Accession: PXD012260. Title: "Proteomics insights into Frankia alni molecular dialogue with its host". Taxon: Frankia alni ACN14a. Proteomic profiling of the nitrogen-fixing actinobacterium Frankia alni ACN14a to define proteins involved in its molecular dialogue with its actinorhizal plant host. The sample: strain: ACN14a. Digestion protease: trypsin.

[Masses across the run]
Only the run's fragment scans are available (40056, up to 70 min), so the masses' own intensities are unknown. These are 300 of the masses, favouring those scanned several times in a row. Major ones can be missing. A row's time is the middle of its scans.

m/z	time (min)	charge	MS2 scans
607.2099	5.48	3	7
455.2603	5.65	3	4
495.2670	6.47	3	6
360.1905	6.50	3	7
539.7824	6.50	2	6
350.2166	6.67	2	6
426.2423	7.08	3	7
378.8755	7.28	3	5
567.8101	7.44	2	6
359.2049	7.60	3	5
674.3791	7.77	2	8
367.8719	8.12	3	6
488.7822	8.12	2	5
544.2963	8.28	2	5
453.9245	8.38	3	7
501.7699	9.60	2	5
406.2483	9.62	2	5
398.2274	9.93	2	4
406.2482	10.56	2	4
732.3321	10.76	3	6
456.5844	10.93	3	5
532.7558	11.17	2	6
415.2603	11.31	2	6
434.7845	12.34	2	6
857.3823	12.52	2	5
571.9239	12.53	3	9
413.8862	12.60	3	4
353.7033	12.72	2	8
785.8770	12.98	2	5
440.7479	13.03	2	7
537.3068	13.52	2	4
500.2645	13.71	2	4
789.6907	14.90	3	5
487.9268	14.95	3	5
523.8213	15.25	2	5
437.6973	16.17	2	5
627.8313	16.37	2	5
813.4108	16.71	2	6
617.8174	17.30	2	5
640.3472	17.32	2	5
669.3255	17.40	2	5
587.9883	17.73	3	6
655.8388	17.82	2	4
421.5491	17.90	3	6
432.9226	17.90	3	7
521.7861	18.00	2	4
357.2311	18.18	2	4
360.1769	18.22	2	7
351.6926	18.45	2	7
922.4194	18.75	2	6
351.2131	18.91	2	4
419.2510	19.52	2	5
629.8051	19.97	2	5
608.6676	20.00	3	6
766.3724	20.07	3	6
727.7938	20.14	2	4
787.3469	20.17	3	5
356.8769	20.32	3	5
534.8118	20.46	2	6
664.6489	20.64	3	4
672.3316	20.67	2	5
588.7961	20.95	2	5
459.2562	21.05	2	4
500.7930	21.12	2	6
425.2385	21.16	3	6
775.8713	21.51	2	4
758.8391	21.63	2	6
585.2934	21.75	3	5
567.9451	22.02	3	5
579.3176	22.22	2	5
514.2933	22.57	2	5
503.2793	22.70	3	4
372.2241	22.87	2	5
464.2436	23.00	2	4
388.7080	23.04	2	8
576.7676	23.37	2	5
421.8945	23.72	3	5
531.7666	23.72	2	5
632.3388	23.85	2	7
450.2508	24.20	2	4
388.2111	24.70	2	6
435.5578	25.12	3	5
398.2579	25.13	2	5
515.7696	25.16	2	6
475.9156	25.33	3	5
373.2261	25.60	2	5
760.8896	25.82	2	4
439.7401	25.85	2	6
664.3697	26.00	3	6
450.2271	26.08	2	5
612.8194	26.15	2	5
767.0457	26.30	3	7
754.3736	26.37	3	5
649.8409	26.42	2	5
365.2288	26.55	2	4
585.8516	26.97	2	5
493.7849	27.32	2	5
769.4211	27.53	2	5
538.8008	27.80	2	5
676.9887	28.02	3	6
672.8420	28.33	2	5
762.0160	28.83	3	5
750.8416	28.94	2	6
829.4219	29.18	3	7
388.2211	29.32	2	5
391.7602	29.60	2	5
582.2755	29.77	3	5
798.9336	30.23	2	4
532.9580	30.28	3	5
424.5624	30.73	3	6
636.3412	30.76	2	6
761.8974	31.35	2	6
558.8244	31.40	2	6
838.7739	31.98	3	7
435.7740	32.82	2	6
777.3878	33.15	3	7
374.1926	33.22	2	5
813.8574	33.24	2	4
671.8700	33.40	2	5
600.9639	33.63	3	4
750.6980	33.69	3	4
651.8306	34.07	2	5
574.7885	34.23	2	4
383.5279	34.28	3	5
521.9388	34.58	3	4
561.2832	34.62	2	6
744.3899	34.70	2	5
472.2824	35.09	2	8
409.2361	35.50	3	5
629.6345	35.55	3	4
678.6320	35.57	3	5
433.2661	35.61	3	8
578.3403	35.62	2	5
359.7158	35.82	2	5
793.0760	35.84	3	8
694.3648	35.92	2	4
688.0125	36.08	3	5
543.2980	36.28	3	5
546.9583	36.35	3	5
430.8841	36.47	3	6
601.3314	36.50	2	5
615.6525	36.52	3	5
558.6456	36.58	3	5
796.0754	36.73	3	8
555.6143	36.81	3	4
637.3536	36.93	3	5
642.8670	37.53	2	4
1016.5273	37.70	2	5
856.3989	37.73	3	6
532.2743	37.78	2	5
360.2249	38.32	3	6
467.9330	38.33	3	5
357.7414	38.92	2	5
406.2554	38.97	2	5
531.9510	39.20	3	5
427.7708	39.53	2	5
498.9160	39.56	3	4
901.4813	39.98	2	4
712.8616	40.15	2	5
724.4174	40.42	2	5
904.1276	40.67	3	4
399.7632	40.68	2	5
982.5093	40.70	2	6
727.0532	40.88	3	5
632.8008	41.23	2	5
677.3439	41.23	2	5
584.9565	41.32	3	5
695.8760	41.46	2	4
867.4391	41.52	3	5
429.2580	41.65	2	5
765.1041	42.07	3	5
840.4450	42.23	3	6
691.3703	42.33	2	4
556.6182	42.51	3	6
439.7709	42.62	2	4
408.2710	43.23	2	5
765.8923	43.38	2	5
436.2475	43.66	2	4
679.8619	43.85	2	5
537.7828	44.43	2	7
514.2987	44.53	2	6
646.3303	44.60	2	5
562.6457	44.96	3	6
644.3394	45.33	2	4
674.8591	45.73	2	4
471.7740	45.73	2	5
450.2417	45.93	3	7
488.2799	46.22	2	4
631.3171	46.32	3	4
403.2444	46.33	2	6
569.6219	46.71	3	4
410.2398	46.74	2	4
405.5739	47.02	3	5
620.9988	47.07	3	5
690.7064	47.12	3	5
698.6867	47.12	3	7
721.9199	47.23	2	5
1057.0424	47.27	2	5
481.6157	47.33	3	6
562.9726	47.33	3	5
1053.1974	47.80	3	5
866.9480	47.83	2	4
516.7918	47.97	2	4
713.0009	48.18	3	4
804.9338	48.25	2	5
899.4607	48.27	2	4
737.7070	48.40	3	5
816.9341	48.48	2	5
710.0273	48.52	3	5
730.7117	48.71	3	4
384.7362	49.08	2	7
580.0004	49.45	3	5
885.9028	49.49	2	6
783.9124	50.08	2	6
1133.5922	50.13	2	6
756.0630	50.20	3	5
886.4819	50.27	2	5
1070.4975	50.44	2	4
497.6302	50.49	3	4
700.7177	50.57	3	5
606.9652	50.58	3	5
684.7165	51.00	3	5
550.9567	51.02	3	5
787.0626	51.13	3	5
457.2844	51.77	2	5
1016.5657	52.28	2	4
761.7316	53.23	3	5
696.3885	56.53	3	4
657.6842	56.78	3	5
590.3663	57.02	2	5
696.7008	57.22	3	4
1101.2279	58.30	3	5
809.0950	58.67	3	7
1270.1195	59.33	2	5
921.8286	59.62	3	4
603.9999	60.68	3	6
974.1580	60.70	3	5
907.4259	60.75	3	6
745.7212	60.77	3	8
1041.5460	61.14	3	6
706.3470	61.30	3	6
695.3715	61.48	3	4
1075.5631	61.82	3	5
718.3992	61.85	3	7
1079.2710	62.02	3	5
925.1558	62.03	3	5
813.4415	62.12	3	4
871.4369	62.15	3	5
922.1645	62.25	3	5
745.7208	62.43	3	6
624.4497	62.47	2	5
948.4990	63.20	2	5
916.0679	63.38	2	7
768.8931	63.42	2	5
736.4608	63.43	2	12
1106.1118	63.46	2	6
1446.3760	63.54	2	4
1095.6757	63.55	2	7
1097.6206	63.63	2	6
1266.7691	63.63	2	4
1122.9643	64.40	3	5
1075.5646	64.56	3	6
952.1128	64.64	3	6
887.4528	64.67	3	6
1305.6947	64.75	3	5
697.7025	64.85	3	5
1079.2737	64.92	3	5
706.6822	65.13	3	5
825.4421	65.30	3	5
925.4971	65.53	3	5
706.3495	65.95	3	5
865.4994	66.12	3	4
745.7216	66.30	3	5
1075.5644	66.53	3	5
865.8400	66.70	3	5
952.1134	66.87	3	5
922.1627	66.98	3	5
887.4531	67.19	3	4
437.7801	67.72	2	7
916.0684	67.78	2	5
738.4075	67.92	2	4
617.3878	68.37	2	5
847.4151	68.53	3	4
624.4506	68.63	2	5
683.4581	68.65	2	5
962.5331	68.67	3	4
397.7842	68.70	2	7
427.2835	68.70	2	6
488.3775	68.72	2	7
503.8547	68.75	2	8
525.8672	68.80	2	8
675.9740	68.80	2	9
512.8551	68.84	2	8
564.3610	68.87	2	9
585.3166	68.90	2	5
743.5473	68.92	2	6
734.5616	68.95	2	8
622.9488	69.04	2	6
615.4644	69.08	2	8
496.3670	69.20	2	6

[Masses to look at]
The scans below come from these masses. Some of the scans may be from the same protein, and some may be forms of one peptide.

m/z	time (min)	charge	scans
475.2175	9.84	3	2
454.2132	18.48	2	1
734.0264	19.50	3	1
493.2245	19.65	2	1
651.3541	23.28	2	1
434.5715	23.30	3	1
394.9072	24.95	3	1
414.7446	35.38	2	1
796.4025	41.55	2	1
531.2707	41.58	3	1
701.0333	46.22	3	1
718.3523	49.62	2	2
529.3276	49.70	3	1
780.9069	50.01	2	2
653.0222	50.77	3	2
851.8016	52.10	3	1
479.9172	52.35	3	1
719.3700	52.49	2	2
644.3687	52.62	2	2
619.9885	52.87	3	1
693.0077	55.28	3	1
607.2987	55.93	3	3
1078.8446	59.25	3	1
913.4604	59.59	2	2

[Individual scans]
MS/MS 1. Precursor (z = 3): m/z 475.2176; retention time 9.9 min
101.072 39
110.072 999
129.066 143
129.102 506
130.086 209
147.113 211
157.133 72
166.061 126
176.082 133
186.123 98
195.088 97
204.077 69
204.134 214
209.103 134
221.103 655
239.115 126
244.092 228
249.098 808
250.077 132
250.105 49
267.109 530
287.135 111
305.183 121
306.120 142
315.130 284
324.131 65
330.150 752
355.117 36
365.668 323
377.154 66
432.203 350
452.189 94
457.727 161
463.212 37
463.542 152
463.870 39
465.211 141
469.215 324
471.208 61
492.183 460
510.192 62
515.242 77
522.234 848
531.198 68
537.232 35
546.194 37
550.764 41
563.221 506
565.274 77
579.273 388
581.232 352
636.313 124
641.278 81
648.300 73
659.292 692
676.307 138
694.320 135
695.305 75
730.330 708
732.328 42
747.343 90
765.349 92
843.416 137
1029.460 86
Matched peaks:
y1 +K	147.11
y2 +G	204.13
y3 +T	305.18
y4 +C[+57.0215]	465.21
y5 +G	522.23
y6 +H	659.29
y6^2+	330.15
y7 +A	730.33
y7^2+	365.67
y8 +I	843.42
y9^2+ +A	457.73
y10^2+ +D	515.24
y11^2+ +A	550.76
y12^2+ +G	579.27
y13^3+ +H	432.20
b2 +EH	267.11
b3 +G	324.13
b5 +AD	510.19
b6 +A	581.23
b7 +I	694.32
b8 +A	765.35
y1-18	129.10
y1-17	130.09
y2-18	186.12
y6-18	641.28
b2-18	249.10
b3-18	306.12
b4-18	377.15
b5-18	492.18
b6-18	563.22
b7-18	676.31
b8-18	747.34
a2	239.12
parent-18^3+	469.22
GA-28 internal	101.07
GA internal	129.07
HG internal	195.09
AH internal	209.10
GAD internal	244.09
GADA internal	315.13
HGC[+57.0215] internal	355.12
immonium H	110.07
What it could be:
1. EHGADAIAHGC[+57.0215]TGK | secure, 99%
Source protein: Argininosuccinate synthase (argG, Q0RFB2)

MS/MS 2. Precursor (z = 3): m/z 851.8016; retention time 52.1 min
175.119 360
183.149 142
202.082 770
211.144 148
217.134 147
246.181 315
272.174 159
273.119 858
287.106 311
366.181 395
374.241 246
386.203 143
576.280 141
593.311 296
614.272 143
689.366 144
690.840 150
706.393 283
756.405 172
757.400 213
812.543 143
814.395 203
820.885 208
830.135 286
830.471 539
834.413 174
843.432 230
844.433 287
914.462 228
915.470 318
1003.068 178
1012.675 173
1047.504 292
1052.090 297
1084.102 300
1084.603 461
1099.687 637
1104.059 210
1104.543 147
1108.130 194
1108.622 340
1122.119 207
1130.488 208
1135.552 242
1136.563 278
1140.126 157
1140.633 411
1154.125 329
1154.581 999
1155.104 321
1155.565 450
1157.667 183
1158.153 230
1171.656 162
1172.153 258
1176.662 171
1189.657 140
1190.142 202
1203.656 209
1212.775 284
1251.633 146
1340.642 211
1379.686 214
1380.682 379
Matched peaks:
y2 +VK	246.18
y7	812.54
y10 +SSL	1099.69
y11 +I	1212.78
y18^2+	1084.10
y19^2+ +L	1140.63
b2 +SN	202.08
b3 +A	273.12
b4 +L	386.20
b9	1130.49
b10^2+ +P	614.27
b11 +L	1340.64
b14^2+ +ISS	814.40
b16^2+ +LS	914.46
b20^2+	1154.13
b21^2+ +V	1203.66
parent-64^3+	830.14
parent-64^3+ isotope	830.47
y18^2+ isotope	1084.60
What it could be:
1. SNALYM[+15.9949]DRYPLISSLSRPIIVK picked at isotope +1 | secure, 99%
Source protein: Argininosuccinate synthase (argG, Q0RFB2)

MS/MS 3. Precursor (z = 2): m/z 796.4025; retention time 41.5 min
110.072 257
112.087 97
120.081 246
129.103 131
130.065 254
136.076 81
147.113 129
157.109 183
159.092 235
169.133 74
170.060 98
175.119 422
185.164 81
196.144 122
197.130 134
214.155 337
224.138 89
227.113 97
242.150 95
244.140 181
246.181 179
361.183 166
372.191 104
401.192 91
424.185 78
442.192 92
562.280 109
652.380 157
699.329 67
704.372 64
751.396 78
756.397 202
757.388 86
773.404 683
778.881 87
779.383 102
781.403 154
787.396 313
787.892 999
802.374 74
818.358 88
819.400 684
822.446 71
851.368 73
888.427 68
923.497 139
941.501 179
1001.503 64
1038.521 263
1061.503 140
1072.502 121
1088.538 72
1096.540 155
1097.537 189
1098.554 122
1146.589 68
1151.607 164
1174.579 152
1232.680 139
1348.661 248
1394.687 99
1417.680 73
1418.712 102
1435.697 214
Matched peaks:
y1 +R	175.12
y6	773.40
y7 +D	888.43
y8 +I	1001.50
y9 +S	1088.54
y11 +PY	1348.66
y12 +S	1435.70
b2 +RS	244.14
b6	704.37
b7 +D	819.40
b9 +QN	1061.50
b10 +L	1174.58
b12 +WG	1417.68
y1-18	157.11
y3-17	401.19
b2-17	227.11
b7-17	802.37
a10	1146.59
parent-18^2+	787.40
parent-17^2+	787.89
immonium R-17	112.09
immonium Y	136.08
immonium W	159.09
What it could be:
1. RSPYSIDQNLWGR | secure, 99%
Source protein: Argininosuccinate synthase (argG, Q0RFB2)

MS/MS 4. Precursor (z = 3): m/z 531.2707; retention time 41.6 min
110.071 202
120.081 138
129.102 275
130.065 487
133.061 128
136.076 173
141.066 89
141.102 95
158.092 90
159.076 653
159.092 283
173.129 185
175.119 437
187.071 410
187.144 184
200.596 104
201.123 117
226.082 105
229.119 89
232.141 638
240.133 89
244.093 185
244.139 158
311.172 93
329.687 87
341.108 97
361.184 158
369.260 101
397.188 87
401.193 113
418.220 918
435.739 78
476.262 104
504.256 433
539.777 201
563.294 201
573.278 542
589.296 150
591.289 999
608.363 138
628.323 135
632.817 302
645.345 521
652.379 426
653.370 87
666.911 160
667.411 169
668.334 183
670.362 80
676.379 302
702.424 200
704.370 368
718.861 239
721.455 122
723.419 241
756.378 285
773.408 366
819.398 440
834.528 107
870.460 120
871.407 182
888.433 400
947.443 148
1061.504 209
Same neutral mass as scan 3, in a different charge state and at about the same time. Recurring here: that scan's b2, b6, b7, b9, y1, y6 and y7.
Matched peaks:
y1 +R	175.12
y2 +G	232.14
y3 +W	418.22
y5 +NL	645.35
y6 +Q	773.41
y7 +D	888.43
b2 +RS	244.14
b4 +PY	504.26
b5 +S	591.29
b6 +I	704.37
b7 +D	819.40
b9 +QN	1061.50
y1-17	158.09
y3-17	401.19
y5-17	628.32
y6-17	756.38
y7-17	871.41
b5-18	573.28
a4	476.26
a5	563.29
a6	676.38
SI-28 internal	173.13
SI internal	201.12
ID internal	229.12
DQ internal	244.09
immonium Y	136.08
immonium W	159.09
What it could be:
1. RSPYSIDQNLWGR | secure, 99%
Source protein: Argininosuccinate synthase (argG, Q0RFB2)

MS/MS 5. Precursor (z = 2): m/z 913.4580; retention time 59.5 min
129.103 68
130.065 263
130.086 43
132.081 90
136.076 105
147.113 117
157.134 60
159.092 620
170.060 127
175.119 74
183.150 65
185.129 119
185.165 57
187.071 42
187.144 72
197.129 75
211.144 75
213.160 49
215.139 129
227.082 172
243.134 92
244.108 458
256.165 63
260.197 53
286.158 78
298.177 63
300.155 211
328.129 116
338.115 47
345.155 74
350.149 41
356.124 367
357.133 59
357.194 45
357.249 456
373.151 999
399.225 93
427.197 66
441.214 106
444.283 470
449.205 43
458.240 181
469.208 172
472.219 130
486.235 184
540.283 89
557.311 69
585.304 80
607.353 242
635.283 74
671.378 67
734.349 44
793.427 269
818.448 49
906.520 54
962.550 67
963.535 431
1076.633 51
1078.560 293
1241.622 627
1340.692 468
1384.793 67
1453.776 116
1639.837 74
Matched peaks:
y1 +K	147.11
y2 +L	260.20
y3 +P	357.25
y4 +S	444.28
y6 +WY	793.43
y8 +GL	963.54
y9 +D	1078.56
y10 +Y	1241.62
y11 +V	1340.69
y12 +I	1453.78
y14 +GE	1639.84
b2 +WG	244.11
b3 +E	373.15
b4 +I	486.24
b5 +V	585.30
y1-18	129.10
y1-17	130.09
a3	345.16
a4	458.24
a5	557.31
PL-28 internal	183.15
IV-28 internal	185.17
GE internal	187.07
PL internal	211.14
IV internal	213.16
EI-28 internal	215.14
EI internal	243.13
SPL internal	298.18
GEI internal	300.16
WY internal	350.15
GLW internal	357.19
GEIV internal	399.23
YDGL internal	449.21
DGLW internal	472.22
immonium Y	136.08
immonium W	159.09
What it could be:
1. WGEIVYDGLWYSPLK | secure, 99%
Source protein: Argininosuccinate synthase (argG, Q0RFB2)

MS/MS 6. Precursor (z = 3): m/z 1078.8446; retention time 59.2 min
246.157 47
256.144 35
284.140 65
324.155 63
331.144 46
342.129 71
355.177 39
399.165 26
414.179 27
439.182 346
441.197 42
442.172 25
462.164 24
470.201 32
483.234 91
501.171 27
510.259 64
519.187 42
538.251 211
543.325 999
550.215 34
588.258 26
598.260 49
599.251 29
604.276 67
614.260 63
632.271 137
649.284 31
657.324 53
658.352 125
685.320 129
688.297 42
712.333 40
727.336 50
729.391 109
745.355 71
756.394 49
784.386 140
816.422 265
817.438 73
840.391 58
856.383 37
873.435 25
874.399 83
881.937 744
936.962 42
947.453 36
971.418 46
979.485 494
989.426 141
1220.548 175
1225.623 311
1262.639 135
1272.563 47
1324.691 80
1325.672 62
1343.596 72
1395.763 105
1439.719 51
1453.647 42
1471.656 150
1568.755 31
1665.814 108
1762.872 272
Matched peaks:
y2 +AR	246.16
y5 +PTV	543.33
y6 +D	658.35
y7 +A	729.39
y8 +S	816.42
y9 +Y	979.49
y11 +FV	1225.62
y12 +V	1324.69
y13 +D	1439.72
y14 +E	1568.76
y15 +P	1665.81
y16 +P	1762.87
y16^2+	881.94
b4	462.16
b5 +G	519.19
b6 +I	632.27
b7 +L	745.36
b8 +E	874.40
b9 +D	989.43
b11 +PW	1272.56
b12 +A	1343.60
b13 +Q	1471.66
y17-18^2+	936.96
b5-18	501.17
b6-18	614.26
b8-18	856.38
b9-18	971.42
b13-18	1453.65
a6	604.28
PW-28 internal	256.14
PW internal	284.14
PPE internal	324.16
C[+57.0215]GI internal	331.14
EDP internal	342.13
PWA internal	355.18
DPW internal	399.17
PPED internal	439.18
PEDV internal	441.20
DPWA internal	470.20
PWAQ internal	483.23
PPEDV internal	538.25
PPEDVF internal	685.32
What it could be:
1. TAEC[+57.0215]GILEDPWAQPPEDVFVYSADPTVAR picked at isotope +1 | secure, 99%
Source protein: Argininosuccinate synthase (argG, Q0RFB2)

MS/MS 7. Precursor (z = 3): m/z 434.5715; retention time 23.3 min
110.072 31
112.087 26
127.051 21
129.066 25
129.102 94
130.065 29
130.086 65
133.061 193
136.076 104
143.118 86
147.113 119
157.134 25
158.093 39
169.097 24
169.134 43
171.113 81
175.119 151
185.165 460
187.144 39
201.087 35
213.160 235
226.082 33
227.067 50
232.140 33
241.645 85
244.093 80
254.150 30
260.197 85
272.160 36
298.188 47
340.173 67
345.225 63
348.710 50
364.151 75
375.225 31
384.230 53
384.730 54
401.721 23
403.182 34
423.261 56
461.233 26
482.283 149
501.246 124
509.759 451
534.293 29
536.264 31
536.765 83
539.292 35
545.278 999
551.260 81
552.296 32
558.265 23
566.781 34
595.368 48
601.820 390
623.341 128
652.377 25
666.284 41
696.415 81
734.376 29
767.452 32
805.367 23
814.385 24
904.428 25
Matched peaks:
y1 +R	175.12
y5	551.26
y6 +D	666.28
y8^2+ +VR	461.23
y9^2+ +P	509.76
y9^3+	340.17
y10^2+ +A	545.28
y11^2+ +L	601.82
b2 +VL	213.16
y1-17	158.09
y7-17	805.37
y7-17^2+	403.18
y8-17	904.43
y9-17^2+	501.25
y10-17^2+	536.77
a2	185.17
AP internal	169.10
immonium R-17	112.09
What it could be:
1. VLAPVRDSGMTR | secure, 99%
Source protein: Argininosuccinate synthase (argG, Q0RFB2)

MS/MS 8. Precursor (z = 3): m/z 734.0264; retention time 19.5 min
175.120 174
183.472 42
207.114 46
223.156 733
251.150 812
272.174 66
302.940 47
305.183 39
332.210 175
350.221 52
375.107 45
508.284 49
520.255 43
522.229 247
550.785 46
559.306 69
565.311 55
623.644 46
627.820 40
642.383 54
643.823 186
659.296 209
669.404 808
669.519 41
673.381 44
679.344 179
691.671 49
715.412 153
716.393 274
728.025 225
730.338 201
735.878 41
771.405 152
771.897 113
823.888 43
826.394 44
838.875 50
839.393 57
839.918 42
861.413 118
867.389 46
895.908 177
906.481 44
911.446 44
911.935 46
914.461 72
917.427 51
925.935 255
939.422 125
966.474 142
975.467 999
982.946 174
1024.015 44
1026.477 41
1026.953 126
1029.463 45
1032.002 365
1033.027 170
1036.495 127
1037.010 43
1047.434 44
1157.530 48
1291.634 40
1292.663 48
Relative to scan 1, the neutral mass is about 776.43 Da heavier. The peaks in common include that scan's y3, y5, y6 and y7.
Matched peaks:
y3 +TGK	305.18
y5 +GC[+57.0215]	522.23
y6 +H	659.30
y7 +A	730.34
y9 +AI	914.46
y10 +D	1029.46
y12 +GA	1157.53
y17^2+	861.41
y18^2+ +E	925.94
y19^2+ +V	975.47
y20^2+ +L	1032.00
b2 +HL	251.15
b3 +V	350.22
b8	906.48
b10^2+ +HG	550.79
b12^2+ +AD	643.82
b13^2+ +A	679.34
b14^2+ +I	735.88
b15^2+ +A	771.41
b16^2+ +H	839.92
y8-17	826.39
y18-17^2+	917.43
y19-18^2+	966.47
b3-18	332.21
a2	223.16
parent-18^3+	728.03
What it could be:
1. HLVEAAREHGADAIAHGC[+57.0215]TGK | secure, 99%
Source protein: Argininosuccinate synthase (argG, Q0RFB2)

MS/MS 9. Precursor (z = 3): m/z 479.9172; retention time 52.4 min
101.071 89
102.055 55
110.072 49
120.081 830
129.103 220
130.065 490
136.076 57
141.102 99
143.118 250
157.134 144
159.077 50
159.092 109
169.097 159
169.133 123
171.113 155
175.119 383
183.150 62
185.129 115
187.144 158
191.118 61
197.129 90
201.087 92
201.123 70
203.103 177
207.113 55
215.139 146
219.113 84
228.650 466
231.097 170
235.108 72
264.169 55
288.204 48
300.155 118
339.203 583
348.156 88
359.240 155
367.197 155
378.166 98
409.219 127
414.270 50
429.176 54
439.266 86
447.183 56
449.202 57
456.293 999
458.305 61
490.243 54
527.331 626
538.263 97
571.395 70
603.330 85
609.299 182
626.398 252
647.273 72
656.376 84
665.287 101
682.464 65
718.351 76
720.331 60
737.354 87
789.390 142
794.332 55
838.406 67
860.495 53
Matched peaks:
y1 +R	175.12
y2 +I	288.20
y3 +A	359.24
y4 +P	456.29
y4^2+	228.65
y5 +A	527.33
y5^2+	264.17
y6 +V	626.40
y8 +SF	860.50
b2 +TE	231.10
b3 +F	378.17
b4 +A	449.20
y4-17	439.27
b6-18	647.27
b7-18	794.33
a2	203.10
AP-28 internal	141.10
VA-28 internal	143.12
AI-28 internal	157.13
AP internal	169.10
VA internal	171.11
AI internal	185.13
FA-28 internal	191.12
AE internal	201.09
SF-28 internal	207.11
FA internal	219.11
SF internal	235.11
VAPA internal	339.20
EFA internal	348.16
immonium E	102.06
immonium F	120.08
What it could be:
1. TEFAESFVAPAIR | secure, 99%
Source protein: Argininosuccinate synthase (argG, Q0RFB2)

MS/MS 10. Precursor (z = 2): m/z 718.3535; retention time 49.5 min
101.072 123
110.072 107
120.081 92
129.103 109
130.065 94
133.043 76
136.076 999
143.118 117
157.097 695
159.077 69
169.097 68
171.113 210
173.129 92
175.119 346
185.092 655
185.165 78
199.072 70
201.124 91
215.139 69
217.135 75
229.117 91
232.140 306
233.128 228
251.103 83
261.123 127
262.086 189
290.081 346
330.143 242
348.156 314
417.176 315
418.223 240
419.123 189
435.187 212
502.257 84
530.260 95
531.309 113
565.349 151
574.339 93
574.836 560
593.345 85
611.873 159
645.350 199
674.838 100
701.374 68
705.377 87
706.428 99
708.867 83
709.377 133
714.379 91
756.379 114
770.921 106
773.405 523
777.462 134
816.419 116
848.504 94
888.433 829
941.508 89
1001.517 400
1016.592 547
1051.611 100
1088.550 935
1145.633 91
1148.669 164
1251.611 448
Compared with scan 4, this peptide measures about 156.10 Da lighter. Recurring here: that scan's y1, y2, y3, y5, y6 and y7. Moved by the same mass: scan 4's b4 to 348.16 (b3 here), b5 to 435.19 (b4 here).
Matched peaks:
y1 +R	175.12
y2 +G	232.14
y3 +W	418.22
y4 +L	531.31
y5 +N	645.35
y6 +Q	773.41
y7 +D	888.43
y8 +I	1001.52
y9 +S	1088.55
y10 +Y	1251.61
y11^2+ +P	674.84
b2 +SP	185.09
b3 +Y	348.16
b4 +S	435.19
y6-17	756.38
b3-18	330.14
b4-18	417.18
b5-18	530.26
a2	157.10
SI-28 internal	173.13
SI internal	201.12
ID internal	229.12
PY-28 internal	233.13
YS internal	251.10
PY internal	261.12
immonium Q	101.07
immonium Y	136.08
What it could be:
1. SPYSIDQNLWGR | secure, 99%
Source protein: Argininosuccinate synthase (argG, Q0RFB2)

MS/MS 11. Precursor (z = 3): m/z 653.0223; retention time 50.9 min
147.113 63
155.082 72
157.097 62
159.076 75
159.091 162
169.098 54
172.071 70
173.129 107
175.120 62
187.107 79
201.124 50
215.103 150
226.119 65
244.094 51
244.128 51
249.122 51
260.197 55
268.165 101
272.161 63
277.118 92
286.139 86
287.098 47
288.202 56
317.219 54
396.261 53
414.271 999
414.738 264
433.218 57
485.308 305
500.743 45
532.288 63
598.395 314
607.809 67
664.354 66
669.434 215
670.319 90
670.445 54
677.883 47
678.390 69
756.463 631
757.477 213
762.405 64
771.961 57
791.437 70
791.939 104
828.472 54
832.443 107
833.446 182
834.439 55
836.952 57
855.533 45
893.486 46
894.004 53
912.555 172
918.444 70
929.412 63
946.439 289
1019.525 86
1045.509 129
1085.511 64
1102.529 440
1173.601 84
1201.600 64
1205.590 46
Matched peaks:
y1 +K	147.11
y2 +L	260.20
y3 +G	317.22
y4 +P	414.27
y5 +A	485.31
y6 +L	598.40
y7 +A	669.43
y8 +S	756.46
y9 +V	855.53
y10 +G	912.56
y15^2+	771.96
y17^2+ +DQ	893.49
b2 +GN	172.07
b3 +D	287.10
b6 +QVR	670.32
b8 +FE	946.44
b9 +V	1045.51
b10 +G	1102.53
b11 +V	1201.60
y4-18	396.26
b8-17	929.41
b10-17	1085.51
a8	918.44
a11	1173.60
PG internal	155.08
VG internal	157.10
SA internal	159.08
AP internal	169.10
VS internal	187.11
APG internal	226.12
DQ internal	244.09
GVS internal	244.13
FE-28 internal	249.12
PGL internal	268.17
SAL internal	272.16
FE internal	277.12
EVG internal	286.14
RFE internal	433.22
VRFE internal	532.29
What it could be:
1. GNDQVRFEVGVSALAPGLK | secure, 99%
Source protein: Argininosuccinate synthase (argG, Q0RFB2)

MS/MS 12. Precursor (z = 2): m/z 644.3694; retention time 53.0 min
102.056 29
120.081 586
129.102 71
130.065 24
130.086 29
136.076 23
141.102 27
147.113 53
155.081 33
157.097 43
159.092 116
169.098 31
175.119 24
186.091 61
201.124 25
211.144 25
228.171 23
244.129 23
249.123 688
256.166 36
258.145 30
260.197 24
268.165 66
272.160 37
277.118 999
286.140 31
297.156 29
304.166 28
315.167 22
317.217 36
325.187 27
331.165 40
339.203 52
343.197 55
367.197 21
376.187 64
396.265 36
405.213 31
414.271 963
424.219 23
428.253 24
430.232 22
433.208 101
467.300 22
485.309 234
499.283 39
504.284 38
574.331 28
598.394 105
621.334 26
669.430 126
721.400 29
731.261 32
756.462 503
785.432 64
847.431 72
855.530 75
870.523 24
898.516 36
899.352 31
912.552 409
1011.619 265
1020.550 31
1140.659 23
Against scan 11, the neutral mass is about 669.32 Da lighter. Shared peaks include scan 11's y3, y4, y5, y6, y7, y8, y9 and y10. Moved by the same mass: scan 11's b8 to 277.12 (b2 here), b9 to 376.19 (b3 here), b10 to 433.21 (b4 here).
Matched peaks:
y1 +K	147.11
y2 +L	260.20
y3 +G	317.22
y4 +P	414.27
y5 +A	485.31
y6 +L	598.39
y7 +A	669.43
y8 +S	756.46
y9 +V	855.53
y10 +G	912.55
y11 +V	1011.62
y12 +E	1140.66
b2 +FE	277.12
b3 +V	376.19
b4 +G	433.21
y1-18	129.10
y1-17	130.09
a2	249.12
a4	405.21
AP-28 internal	141.10
PG internal	155.08
VG internal	157.10
AP internal	169.10
GVS internal	244.13
VGV internal	256.17
VSA internal	258.15
PGL internal	268.17
SAL internal	272.16
EVG internal	286.14
GVSA internal	315.17
LAPG internal	339.20
VGVS internal	343.20
immonium E	102.06
immonium F	120.08
What it could be:
1. FEVGVSALAPGLK | secure, 99%
Source protein: Argininosuccinate synthase (argG, Q0RFB2)

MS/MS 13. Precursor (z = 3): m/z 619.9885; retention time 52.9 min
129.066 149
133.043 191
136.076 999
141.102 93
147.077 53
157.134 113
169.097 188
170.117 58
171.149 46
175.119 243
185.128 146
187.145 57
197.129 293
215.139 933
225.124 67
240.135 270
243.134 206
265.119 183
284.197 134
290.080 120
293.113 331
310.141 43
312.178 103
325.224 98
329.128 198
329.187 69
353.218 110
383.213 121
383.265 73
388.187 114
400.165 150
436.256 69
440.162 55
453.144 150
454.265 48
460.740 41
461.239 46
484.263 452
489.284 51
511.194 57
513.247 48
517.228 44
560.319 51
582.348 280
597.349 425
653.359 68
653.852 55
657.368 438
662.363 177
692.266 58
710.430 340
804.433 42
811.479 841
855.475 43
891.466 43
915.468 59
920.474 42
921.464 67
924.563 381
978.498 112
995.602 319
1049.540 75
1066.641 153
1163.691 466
Matched peaks:
y1 +R	175.12
y2 +H	312.18
y3 +A	383.21
y4 +T	484.26
y5 +L	597.35
y6 +L	710.43
y7 +T	811.48
y8 +I	924.56
y9 +A	995.60
y10 +A	1066.64
y11 +P	1163.69
y11^2+	582.35
y12^2+ +C[+57.0215]	662.36
b2 +EI	243.13
y12-18^2+	653.36
y12-17^2+	653.85
b2-18	225.12
b3-18	388.19
b4-18	517.23
a2	215.14
PA-28 internal	141.10
AI-28 internal	157.13
PA internal	169.10
AI internal	185.13
PAA internal	240.14
YE-28 internal	265.12
EC[+57.0215] internal	290.08
YE internal	293.11
C[+57.0215]PA internal	329.13
PAAI internal	353.22
C[+57.0215]PAA internal	400.17
YEC[+57.0215] internal	453.14
PAAIT internal	454.27
immonium C(cam)	133.04
immonium Y	136.08
What it could be:
1. EIYEC[+57.0215]PAAITLLTAHR | secure, 99%
Source protein: Argininosuccinate synthase (argG, Q0RFB2)

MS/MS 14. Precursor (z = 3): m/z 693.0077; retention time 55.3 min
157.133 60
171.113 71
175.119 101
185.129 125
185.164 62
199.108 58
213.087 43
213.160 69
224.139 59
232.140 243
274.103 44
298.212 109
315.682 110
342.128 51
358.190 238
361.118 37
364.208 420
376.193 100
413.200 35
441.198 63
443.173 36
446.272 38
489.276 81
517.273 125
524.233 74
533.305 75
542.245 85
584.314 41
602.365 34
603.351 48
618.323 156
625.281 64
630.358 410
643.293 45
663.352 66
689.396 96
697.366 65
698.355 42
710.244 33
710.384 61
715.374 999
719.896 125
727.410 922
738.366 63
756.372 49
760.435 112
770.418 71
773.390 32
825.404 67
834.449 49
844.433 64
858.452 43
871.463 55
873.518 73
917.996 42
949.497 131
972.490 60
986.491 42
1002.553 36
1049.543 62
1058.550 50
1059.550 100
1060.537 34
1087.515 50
Matched peaks:
y1 +R	175.12
y2 +G	232.14
y5 +GLD	517.27
y6 +T	618.32
y7 +P	715.37
y7^2+	358.19
y9 +GV	871.46
y10 +D	986.49
b2 +TP	199.11
b4 +DE	443.17
b5 +V	542.25
b6 +T	643.29
b7 +I	756.37
y7-18	697.37
b5-18	524.23
b6-18	625.28
b7-18	738.37
b8-18	825.40
a2	171.11
TDG internal	274.10
PDE internal	342.13
PDEV internal	441.20
What it could be:
1. TPDEVTISFTDGVPTGLDGR | secure, 99%
Source protein: Argininosuccinate synthase (argG, Q0RFB2)

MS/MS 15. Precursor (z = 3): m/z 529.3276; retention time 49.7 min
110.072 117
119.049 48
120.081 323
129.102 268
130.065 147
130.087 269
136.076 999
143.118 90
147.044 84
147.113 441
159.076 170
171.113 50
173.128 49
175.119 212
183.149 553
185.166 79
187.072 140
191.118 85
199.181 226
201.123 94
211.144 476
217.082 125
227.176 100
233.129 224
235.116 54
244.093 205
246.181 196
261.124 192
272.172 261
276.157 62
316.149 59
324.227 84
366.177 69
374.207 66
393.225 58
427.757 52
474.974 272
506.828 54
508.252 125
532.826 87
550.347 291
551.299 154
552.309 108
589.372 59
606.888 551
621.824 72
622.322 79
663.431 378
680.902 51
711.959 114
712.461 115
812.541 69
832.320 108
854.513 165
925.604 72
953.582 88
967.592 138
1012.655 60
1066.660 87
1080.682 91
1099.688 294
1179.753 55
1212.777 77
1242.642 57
Matched peaks:
y1 +K	147.11
y2 +V	246.18
y7	812.54
y9 +SL	1012.66
y9^2+	506.83
y10 +S	1099.69
y10^2+	550.35
y11 +I	1212.78
y11^2+	606.89
y12^2+ +L	663.43
y13^2+ +P	711.96
y13^3+	474.97
b2 +YP	261.12
b3 +L	374.21
y1-18	129.10
y1-17	130.09
a2	233.13
IS-28 internal	173.13
PL-28 internal	183.15
LI-28 internal	199.18
IS internal	201.12
PL internal	211.14
LI internal	227.18
PLI internal	324.23
immonium Y	136.08
y13^2+ isotope	712.46
What it could be:
1. YPLISSLSRPIIVK | secure, 99%
Source protein: Argininosuccinate synthase (argG, Q0RFB2)

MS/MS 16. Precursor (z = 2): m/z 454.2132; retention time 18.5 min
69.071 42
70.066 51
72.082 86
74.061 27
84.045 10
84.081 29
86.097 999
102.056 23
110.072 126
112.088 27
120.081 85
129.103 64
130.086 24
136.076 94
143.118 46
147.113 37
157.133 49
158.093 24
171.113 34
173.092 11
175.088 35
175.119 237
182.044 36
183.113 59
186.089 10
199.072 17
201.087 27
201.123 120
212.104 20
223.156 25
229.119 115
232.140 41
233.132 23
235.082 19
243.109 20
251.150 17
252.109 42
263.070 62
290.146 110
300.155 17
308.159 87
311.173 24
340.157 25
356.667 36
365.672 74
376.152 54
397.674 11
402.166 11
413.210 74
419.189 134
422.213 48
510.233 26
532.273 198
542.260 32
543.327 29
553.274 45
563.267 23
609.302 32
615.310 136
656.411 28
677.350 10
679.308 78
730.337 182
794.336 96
Matched peaks:
y1 +R	175.12
y2 +D	290.15
y3 +E	419.19
y4 +I	532.27
y5 +M[+15.9949]	679.31
y5^2+	340.16
y6 +D	794.34
y6^2+	397.67
b2 +ID	229.12
b3 +M[+15.9949]	376.15
y1-17	158.09
y3-17	402.17
y5-64	615.31
y5-64^2+	308.16
y6-64	730.34
y6-64^2+	365.67
a2	201.12
parent-64^2+	422.21
DM[+15.9949] internal	263.07
immonium E-18	84.05
immonium L/I	86.10
immonium E	102.06
immonium R-17	112.09
What it could be:
1. IDM[+15.9949]IEDR | secure, 99%
Source protein: Argininosuccinate synthase (argG, Q0RFB2)

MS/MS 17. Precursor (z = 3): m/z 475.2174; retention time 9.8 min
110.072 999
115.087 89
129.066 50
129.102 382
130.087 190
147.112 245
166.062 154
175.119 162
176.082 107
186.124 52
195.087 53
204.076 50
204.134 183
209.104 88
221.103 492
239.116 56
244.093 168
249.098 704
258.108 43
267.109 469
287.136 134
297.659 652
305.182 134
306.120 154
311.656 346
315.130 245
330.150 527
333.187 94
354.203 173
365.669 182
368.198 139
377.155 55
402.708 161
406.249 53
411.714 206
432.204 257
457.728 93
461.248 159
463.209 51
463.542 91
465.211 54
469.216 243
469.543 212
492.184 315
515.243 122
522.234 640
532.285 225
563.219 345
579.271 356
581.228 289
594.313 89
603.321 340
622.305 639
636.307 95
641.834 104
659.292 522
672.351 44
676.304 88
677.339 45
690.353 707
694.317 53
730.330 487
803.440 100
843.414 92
The same precursor as scan 1 and at about the same time. Recurring here: scan 1's y6^2+, y7, y7^2+, y8, y9^2+, y10^2+, y12^2+ and y13^3+.
Matched peaks:
y1 +K	147.11
y2 +G	204.13
y3 +T	305.18
y4 +C[+57.0215]	465.21
y5 +G	522.23
y6 +H	659.29
y6^2+	330.15
y7 +A	730.33
y7^2+	365.67
y8 +I	843.41
y9^2+ +A	457.73
y10^2+ +D	515.24
y12^2+ +GA	579.27
y13^3+ +H	432.20
b2 +EH	267.11
b6	581.23
b7 +I	694.32
y1-18	129.10
y1-17	130.09
y2-18	186.12
b2-18	249.10
b3-18	306.12
b4-18	377.16
b5-18	492.18
b6-18	563.22
b7-18	676.30
a2	239.12
parent-18^3+	469.22
parent-17^3+	469.54
GA internal	129.07
HG internal	195.09
AH internal	209.10
GAD internal	244.09
GADA internal	315.13
immonium H	110.07
What it could be:
1. EHGADAIAHGC[+57.0215]TGK | secure, 99%
Source protein: Argininosuccinate synthase (argG, Q0RFB2)
Likely interfering peptide: AADRAHLSAAQSAR, charge 3, m/z 475.58; its peaks: y1 175.12, b3 258.11, y3 333.19, y4 461.25, y5 532.29, y6 603.32, b6 622.31, y7 690.35, y8 803.44

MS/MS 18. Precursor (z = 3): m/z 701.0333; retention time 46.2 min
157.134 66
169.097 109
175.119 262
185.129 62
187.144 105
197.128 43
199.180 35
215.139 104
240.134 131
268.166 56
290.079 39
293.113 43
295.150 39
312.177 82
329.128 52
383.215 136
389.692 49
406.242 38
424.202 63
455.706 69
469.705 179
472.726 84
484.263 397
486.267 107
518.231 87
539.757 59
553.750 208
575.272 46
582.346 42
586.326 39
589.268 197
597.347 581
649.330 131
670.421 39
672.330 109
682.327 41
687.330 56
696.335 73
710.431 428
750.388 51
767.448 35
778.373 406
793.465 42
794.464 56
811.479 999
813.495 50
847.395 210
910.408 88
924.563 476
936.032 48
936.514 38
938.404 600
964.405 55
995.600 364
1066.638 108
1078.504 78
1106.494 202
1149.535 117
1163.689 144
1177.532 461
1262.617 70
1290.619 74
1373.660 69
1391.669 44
Compared with scan 13, this peptide measures about 243.13 Da heavier. The peaks in common include scan 13's y5, y6, y7, y8, y9, y10, y11 and y11^2+. Moved by the same mass: that scan's b2 to 486.27 (b4 here).
Matched peaks:
y1 +R	175.12
y2 +H	312.18
y3 +A	383.22
y4 +T	484.26
y5 +L	597.35
y6 +L	710.43
y7 +T	811.48
y7^2+	406.24
y8 +I	924.56
y9 +A	995.60
y10 +A	1066.64
y11 +P	1163.69
y11^2+	582.35
b4	486.27
b5 +Y	649.33
b6 +E	778.37
b6^2+	389.69
b7 +C[+57.0215]	938.40
b7^2+	469.71
b8^2+ +P	518.23
b9 +A	1106.49
b9^2+	553.75
b10 +A	1177.53
b10^2+	589.27
b11 +I	1290.62
b12 +T	1391.67
b12^2+	696.34
y2-17	295.15
y7-18	793.47
b12-18	1373.66
b12-18^2+	687.33
a7	910.41
a9	1078.50
a10	1149.54
a11	1262.62
AI-28 internal	157.13
PA internal	169.10
AI internal	185.13
IT-28 internal	187.14
IT-18 internal	197.13
IT internal	215.14
PAA internal	240.13
EC[+57.0215] internal	290.08
YE internal	293.11
C[+57.0215]PA internal	329.13
What it could be:
1. SREIYEC[+57.0215]PAAITLLTAHR | secure, 99%
Source protein: Argininosuccinate synthase (argG, Q0RFB2)

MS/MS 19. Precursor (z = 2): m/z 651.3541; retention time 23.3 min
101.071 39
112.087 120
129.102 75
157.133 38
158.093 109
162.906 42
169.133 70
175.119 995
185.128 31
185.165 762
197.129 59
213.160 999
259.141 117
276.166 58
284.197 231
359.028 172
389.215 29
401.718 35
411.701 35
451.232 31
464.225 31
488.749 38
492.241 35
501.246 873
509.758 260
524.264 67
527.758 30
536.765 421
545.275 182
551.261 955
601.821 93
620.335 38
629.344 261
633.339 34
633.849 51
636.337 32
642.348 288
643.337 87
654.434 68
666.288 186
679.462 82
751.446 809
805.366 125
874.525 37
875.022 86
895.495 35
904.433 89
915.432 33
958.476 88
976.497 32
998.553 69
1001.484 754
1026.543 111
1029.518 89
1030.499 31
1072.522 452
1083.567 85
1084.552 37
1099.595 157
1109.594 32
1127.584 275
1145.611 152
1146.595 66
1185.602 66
The same neutral mass as scan 7, in a different charge state and at about the same time. Shared peaks include scan 7's b2, y1, y5, y6, y9^2+, y10^2+ and y11^2+.
Matched peaks:
y1 +R	175.12
y2 +T	276.17
y4 +GM	464.23
y5 +S	551.26
y6 +D	666.29
y7^2+ +R	411.70
y9^2+ +PV	509.76
y10^2+ +A	545.28
y11^2+ +L	601.82
b2 +VL	213.16
b3 +A	284.20
b7	751.45
b9 +SG	895.50
b10 +M	1026.54
b11 +T	1127.58
y1-17	158.09
y2-17	259.14
y7-17	805.37
y8-17	904.43
y9-17	1001.48
y9-17^2+	501.25
y10-17	1072.52
y10-17^2+	536.77
y11-17	1185.60
b11-18	1109.59
a2	185.17
a11	1099.60
parent-18^2+	642.35
LA-28 internal	157.13
PV-28 internal	169.13
LA internal	185.13
PV internal	197.13
immonium R-17	112.09
What it could be:
1. VLAPVRDSGMTR | secure, 99%
Source protein: Argininosuccinate synthase (argG, Q0RFB2)

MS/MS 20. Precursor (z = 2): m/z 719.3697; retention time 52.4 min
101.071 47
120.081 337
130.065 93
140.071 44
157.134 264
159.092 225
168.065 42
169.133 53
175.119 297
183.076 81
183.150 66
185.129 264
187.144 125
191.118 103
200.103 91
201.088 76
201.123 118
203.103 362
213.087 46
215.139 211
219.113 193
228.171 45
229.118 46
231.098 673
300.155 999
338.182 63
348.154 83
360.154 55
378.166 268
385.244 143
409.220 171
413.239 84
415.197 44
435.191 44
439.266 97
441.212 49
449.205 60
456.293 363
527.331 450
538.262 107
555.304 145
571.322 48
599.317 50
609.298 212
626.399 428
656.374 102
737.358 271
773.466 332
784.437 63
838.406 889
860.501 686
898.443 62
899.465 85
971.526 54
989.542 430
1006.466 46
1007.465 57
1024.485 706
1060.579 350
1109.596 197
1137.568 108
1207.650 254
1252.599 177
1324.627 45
Same neutral mass as scan 9, at another charge and at about the same time. Shared peaks include scan 9's b2, b3, b4, y1, y4, y5, y6 and y8.
Matched peaks:
y1 +R	175.12
y4 +PAI	456.29
y5 +A	527.33
y6 +V	626.40
y7 +F	773.47
y8 +S	860.50
y9 +E	989.54
y10 +A	1060.58
y11 +F	1207.65
b2 +TE	231.10
b3 +F	378.17
b4 +A	449.21
y4-17	439.27
y9-18	971.53
b2-18	213.09
b3-18	360.15
a2	203.10
AI-28 internal	157.13
AE-18 internal	183.08
AI internal	185.13
FA-28 internal	191.12
AE internal	201.09
FA internal	219.11
EFA internal	348.15
immonium F	120.08
What it could be:
1. TEFAESFVAPAIR | secure, 99%
Source protein: Argininosuccinate synthase (argG, Q0RFB2)
Likely interfering peptide: TLIPLDQPAELAR, charge 2, m/z 718.91; its peaks: b2 215.14, y6 656.37, y7 784.44, y8 899.47, y10 1109.60

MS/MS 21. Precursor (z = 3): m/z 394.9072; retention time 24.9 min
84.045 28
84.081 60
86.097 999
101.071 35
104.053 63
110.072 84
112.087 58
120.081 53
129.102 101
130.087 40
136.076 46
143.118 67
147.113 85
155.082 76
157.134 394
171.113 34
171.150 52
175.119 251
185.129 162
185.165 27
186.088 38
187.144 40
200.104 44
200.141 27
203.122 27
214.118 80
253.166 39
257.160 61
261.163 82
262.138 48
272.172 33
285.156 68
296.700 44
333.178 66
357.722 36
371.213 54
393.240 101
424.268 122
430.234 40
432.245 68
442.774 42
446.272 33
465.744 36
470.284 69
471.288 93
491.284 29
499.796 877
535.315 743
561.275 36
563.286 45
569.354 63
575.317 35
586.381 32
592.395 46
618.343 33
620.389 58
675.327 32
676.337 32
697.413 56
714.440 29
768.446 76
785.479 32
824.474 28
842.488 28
Matched peaks:
y1 +R	175.12
y5	586.38
y6 +Q	714.44
y6^2+	357.72
y7 +A	785.48
y7^2+	393.24
y8^2+ +V	442.77
y9^2+ +G	471.29
y10^2+ +G	499.80
y11^2+ +A	535.32
b2 +LA	185.13
y3-17	371.21
y4-17	470.28
y5-17	569.35
y6-17	697.41
y7-17	768.45
y10-17^2+	491.28
a2	157.13
VA-28 internal	143.12
VA internal	171.11
AGG internal	186.09
AQ internal	200.10
GGV internal	214.12
AGGV internal	285.16
immonium Q-17	84.05
immonium L/I	86.10
immonium Q	101.07
immonium R-17	112.09
What it could be:
1. LAGGVAQVVGRR | secure, 99%
Source protein: Argininosuccinate synthase (argG, Q0RFB2)

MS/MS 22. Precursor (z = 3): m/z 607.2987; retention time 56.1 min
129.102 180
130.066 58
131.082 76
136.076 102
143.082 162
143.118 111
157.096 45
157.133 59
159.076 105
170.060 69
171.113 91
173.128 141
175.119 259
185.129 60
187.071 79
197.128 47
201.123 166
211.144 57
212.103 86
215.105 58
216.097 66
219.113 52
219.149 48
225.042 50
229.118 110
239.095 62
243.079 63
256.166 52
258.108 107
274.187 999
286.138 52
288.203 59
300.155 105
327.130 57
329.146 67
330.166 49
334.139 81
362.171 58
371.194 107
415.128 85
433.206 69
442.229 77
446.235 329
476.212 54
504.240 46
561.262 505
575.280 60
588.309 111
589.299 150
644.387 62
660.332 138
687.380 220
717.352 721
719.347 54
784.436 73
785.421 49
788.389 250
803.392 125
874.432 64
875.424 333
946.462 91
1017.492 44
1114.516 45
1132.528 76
Matched peaks:
y1 +R	175.12
y2 +V	274.19
y4 +GD	446.24
y5 +D	561.26
y6 +V	660.33
y7 +G	717.35
y8 +A	788.39
y9 +S	875.42
y10 +A	946.46
y11 +A	1017.49
y12 +D	1132.53
b2 +AA	143.08
b3 +L	256.17
b4 +D	371.19
b5 +A	442.23
b6 +F	589.30
b8 +VD	803.39
b9 +A	874.43
y4-17^2+	215.11
y12-18	1114.52
GV-28 internal	129.10
AS-28 internal	131.08
GV internal	157.10
AL-28 internal	157.13
AS internal	159.08
AL internal	185.13
DA internal	187.07
LD-28 internal	201.12
SAG internal	216.10
AF internal	219.11
LD internal	229.12
DAA internal	258.11
VDA internal	286.14
ALD internal	300.16
GVDG internal	329.15
DAF internal	334.14
FVD internal	362.17
DAFV internal	433.21
What it could be:
1. AALDAFVDAASAGVDGDVR | secure, 99%
Source protein: Argininosuccinate synthase (argG, Q0RFB2)

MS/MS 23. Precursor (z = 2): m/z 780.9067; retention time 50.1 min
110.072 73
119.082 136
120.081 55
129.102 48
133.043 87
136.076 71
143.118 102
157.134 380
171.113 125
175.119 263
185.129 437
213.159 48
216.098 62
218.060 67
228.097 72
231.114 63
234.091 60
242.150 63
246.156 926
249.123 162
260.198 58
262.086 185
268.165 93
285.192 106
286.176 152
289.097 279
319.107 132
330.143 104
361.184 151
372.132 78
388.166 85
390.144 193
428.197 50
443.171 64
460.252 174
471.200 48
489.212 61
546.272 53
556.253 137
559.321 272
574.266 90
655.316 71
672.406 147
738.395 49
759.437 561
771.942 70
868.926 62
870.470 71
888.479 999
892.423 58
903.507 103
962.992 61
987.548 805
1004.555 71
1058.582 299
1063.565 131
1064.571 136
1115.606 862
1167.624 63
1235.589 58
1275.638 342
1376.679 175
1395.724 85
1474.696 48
Matched peaks:
y1 +R	175.12
y2 +A	246.16
y3 +D	361.18
y4 +V	460.25
y5 +V	559.32
y6 +I	672.41
y7 +S	759.44
y8 +E	888.48
y9 +V	987.55
y10 +A	1058.58
y11 +G	1115.61
y12 +C[+57.0215]	1275.64
y13 +T	1376.68
b2 +AL	185.13
b3 +T	286.18
b6 +C[+57.0215]GA	574.27
y8-18	870.47
b3-18	268.17
b4-18	428.20
b6-18	556.25
a2	157.13
a6	546.27
AV-28 internal	143.12
AV internal	171.11
IV internal	213.16
C[+57.0215]G internal	218.06
TC[+57.0215]-28 internal	234.09
TC[+57.0215] internal	262.09
C[+57.0215]GA internal	289.10
TC[+57.0215]G internal	319.11
C[+57.0215]GAV internal	388.17
TC[+57.0215]GA internal	390.14
immonium C(cam)	133.04
What it could be:
1. ALTC[+57.0215]GAVESIVVDAR | secure, 99%
Source protein: Argininosuccinate synthase (argG, Q0RFB2)

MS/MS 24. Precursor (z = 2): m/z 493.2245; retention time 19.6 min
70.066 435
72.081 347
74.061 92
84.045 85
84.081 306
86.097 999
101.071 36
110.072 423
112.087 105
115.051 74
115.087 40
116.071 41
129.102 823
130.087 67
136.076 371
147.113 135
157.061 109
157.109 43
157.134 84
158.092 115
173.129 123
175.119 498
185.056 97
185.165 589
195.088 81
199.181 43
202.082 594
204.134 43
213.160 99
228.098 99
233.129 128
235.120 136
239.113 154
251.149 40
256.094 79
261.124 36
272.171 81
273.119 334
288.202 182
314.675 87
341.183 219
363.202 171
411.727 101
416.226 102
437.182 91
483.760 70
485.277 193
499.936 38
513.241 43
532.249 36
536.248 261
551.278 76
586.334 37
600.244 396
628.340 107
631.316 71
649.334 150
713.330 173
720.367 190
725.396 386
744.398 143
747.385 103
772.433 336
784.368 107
Matched peaks:
y1 +R	175.12
y3 +M[+15.9949]D	437.18
y4 +Y	600.24
y5 +L	713.33
y6 +A	784.37
b2 +SN	202.08
b3 +A	273.12
y1-18	157.11
y1-17	158.09
y4-64	536.25
y5-64	649.33
y6-64	720.37
b2-17	185.06
b3-17	256.09
immonium L/I	86.10
immonium R-17	112.09
immonium Y	136.08
What it could be:
1. SNALYM[+15.9949]DR | secure, 99%
Source protein: Argininosuccinate synthase (argG, Q0RFB2)

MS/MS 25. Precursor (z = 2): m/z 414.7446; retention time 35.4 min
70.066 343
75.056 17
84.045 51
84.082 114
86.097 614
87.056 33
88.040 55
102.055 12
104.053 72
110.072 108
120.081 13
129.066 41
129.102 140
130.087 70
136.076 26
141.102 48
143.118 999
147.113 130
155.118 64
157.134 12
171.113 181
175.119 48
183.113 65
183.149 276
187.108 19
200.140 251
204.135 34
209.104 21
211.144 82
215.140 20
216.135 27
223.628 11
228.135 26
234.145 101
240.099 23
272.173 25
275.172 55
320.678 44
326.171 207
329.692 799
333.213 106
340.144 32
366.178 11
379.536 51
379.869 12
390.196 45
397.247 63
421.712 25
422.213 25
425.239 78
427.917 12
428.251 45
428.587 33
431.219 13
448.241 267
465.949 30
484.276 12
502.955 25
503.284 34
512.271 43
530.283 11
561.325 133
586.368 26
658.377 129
Matched peaks:
y1 +K	147.11
y2 +S	234.15
y3 +V	333.21
y4 +D	448.24
y5 +I	561.33
y6 +P	658.38
y6^2+	329.69
b2 +GL	171.11
y1-18	129.10
y1-17	130.09
y2-18	216.14
y4-17	431.22
a2	143.12
LP-28 internal	183.15
VS internal	187.11
LP internal	211.14
PID internal	326.17
PIDV internal	425.24
PIDVS internal	512.27
immonium P	70.07
immonium K-17	84.08
immonium L/I	86.10
immonium D	88.04
What it could be:
1. GLPIDVSK | secure, 99%
Source protein: Argininosuccinate synthase (argG, Q0RFB2)

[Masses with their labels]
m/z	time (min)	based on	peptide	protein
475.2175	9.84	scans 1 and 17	EHGADAIAHGC[+57.0215]TGK	argG
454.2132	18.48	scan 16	IDM[+15.9949]IEDR	argG
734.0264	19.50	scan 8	HLVEAAREHGADAIAHGC[+57.0215]TGK	argG
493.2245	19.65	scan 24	SNALYM[+15.9949]DR	argG
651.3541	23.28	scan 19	VLAPVRDSGMTR	argG
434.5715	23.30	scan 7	VLAPVRDSGMTR	argG
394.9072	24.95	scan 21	LAGGVAQVVGRR	argG
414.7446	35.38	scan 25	GLPIDVSK	argG
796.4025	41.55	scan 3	RSPYSIDQNLWGR	argG
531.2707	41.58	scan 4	RSPYSIDQNLWGR	argG
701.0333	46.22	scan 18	SREIYEC[+57.0215]PAAITLLTAHR	argG
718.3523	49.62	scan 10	SPYSIDQNLWGR	argG
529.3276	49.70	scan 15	YPLISSLSRPIIVK	argG
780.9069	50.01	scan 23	ALTC[+57.0215]GAVESIVVDAR	argG
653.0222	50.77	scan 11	GNDQVRFEVGVSALAPGLK	argG
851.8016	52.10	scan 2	SNALYM[+15.9949]DRYPLISSLSRPIIVK picked at isotope +1	argG
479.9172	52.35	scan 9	TEFAESFVAPAIR	argG
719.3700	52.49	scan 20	TEFAESFVAPAIR	argG
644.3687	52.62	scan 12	FEVGVSALAPGLK	argG
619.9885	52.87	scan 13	EIYEC[+57.0215]PAAITLLTAHR	argG
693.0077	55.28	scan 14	TPDEVTISFTDGVPTGLDGR	argG
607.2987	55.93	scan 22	AALDAFVDAASAGVDGDVR	argG
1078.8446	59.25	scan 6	TAEC[+57.0215]GILEDPWAQPPEDVFVYSADPTVAR picked at isotope +1	argG
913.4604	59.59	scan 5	WGEIVYDGLWYSPLK	argG

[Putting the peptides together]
- Scans 1, 2, 3, 4, 5, 6, 7, 8, 9, 10, 11, 12, 13, 14, 15, 16, 17, 18, 19, 20, 21, 22, 23, 24 and 25: 21 peptides of Argininosuccinate synthase (argG, Q0RFB2). These scans cover residues 51-152, 163-232, 255-261, 267-284, 306-339 and 342-353 of its 400 residues.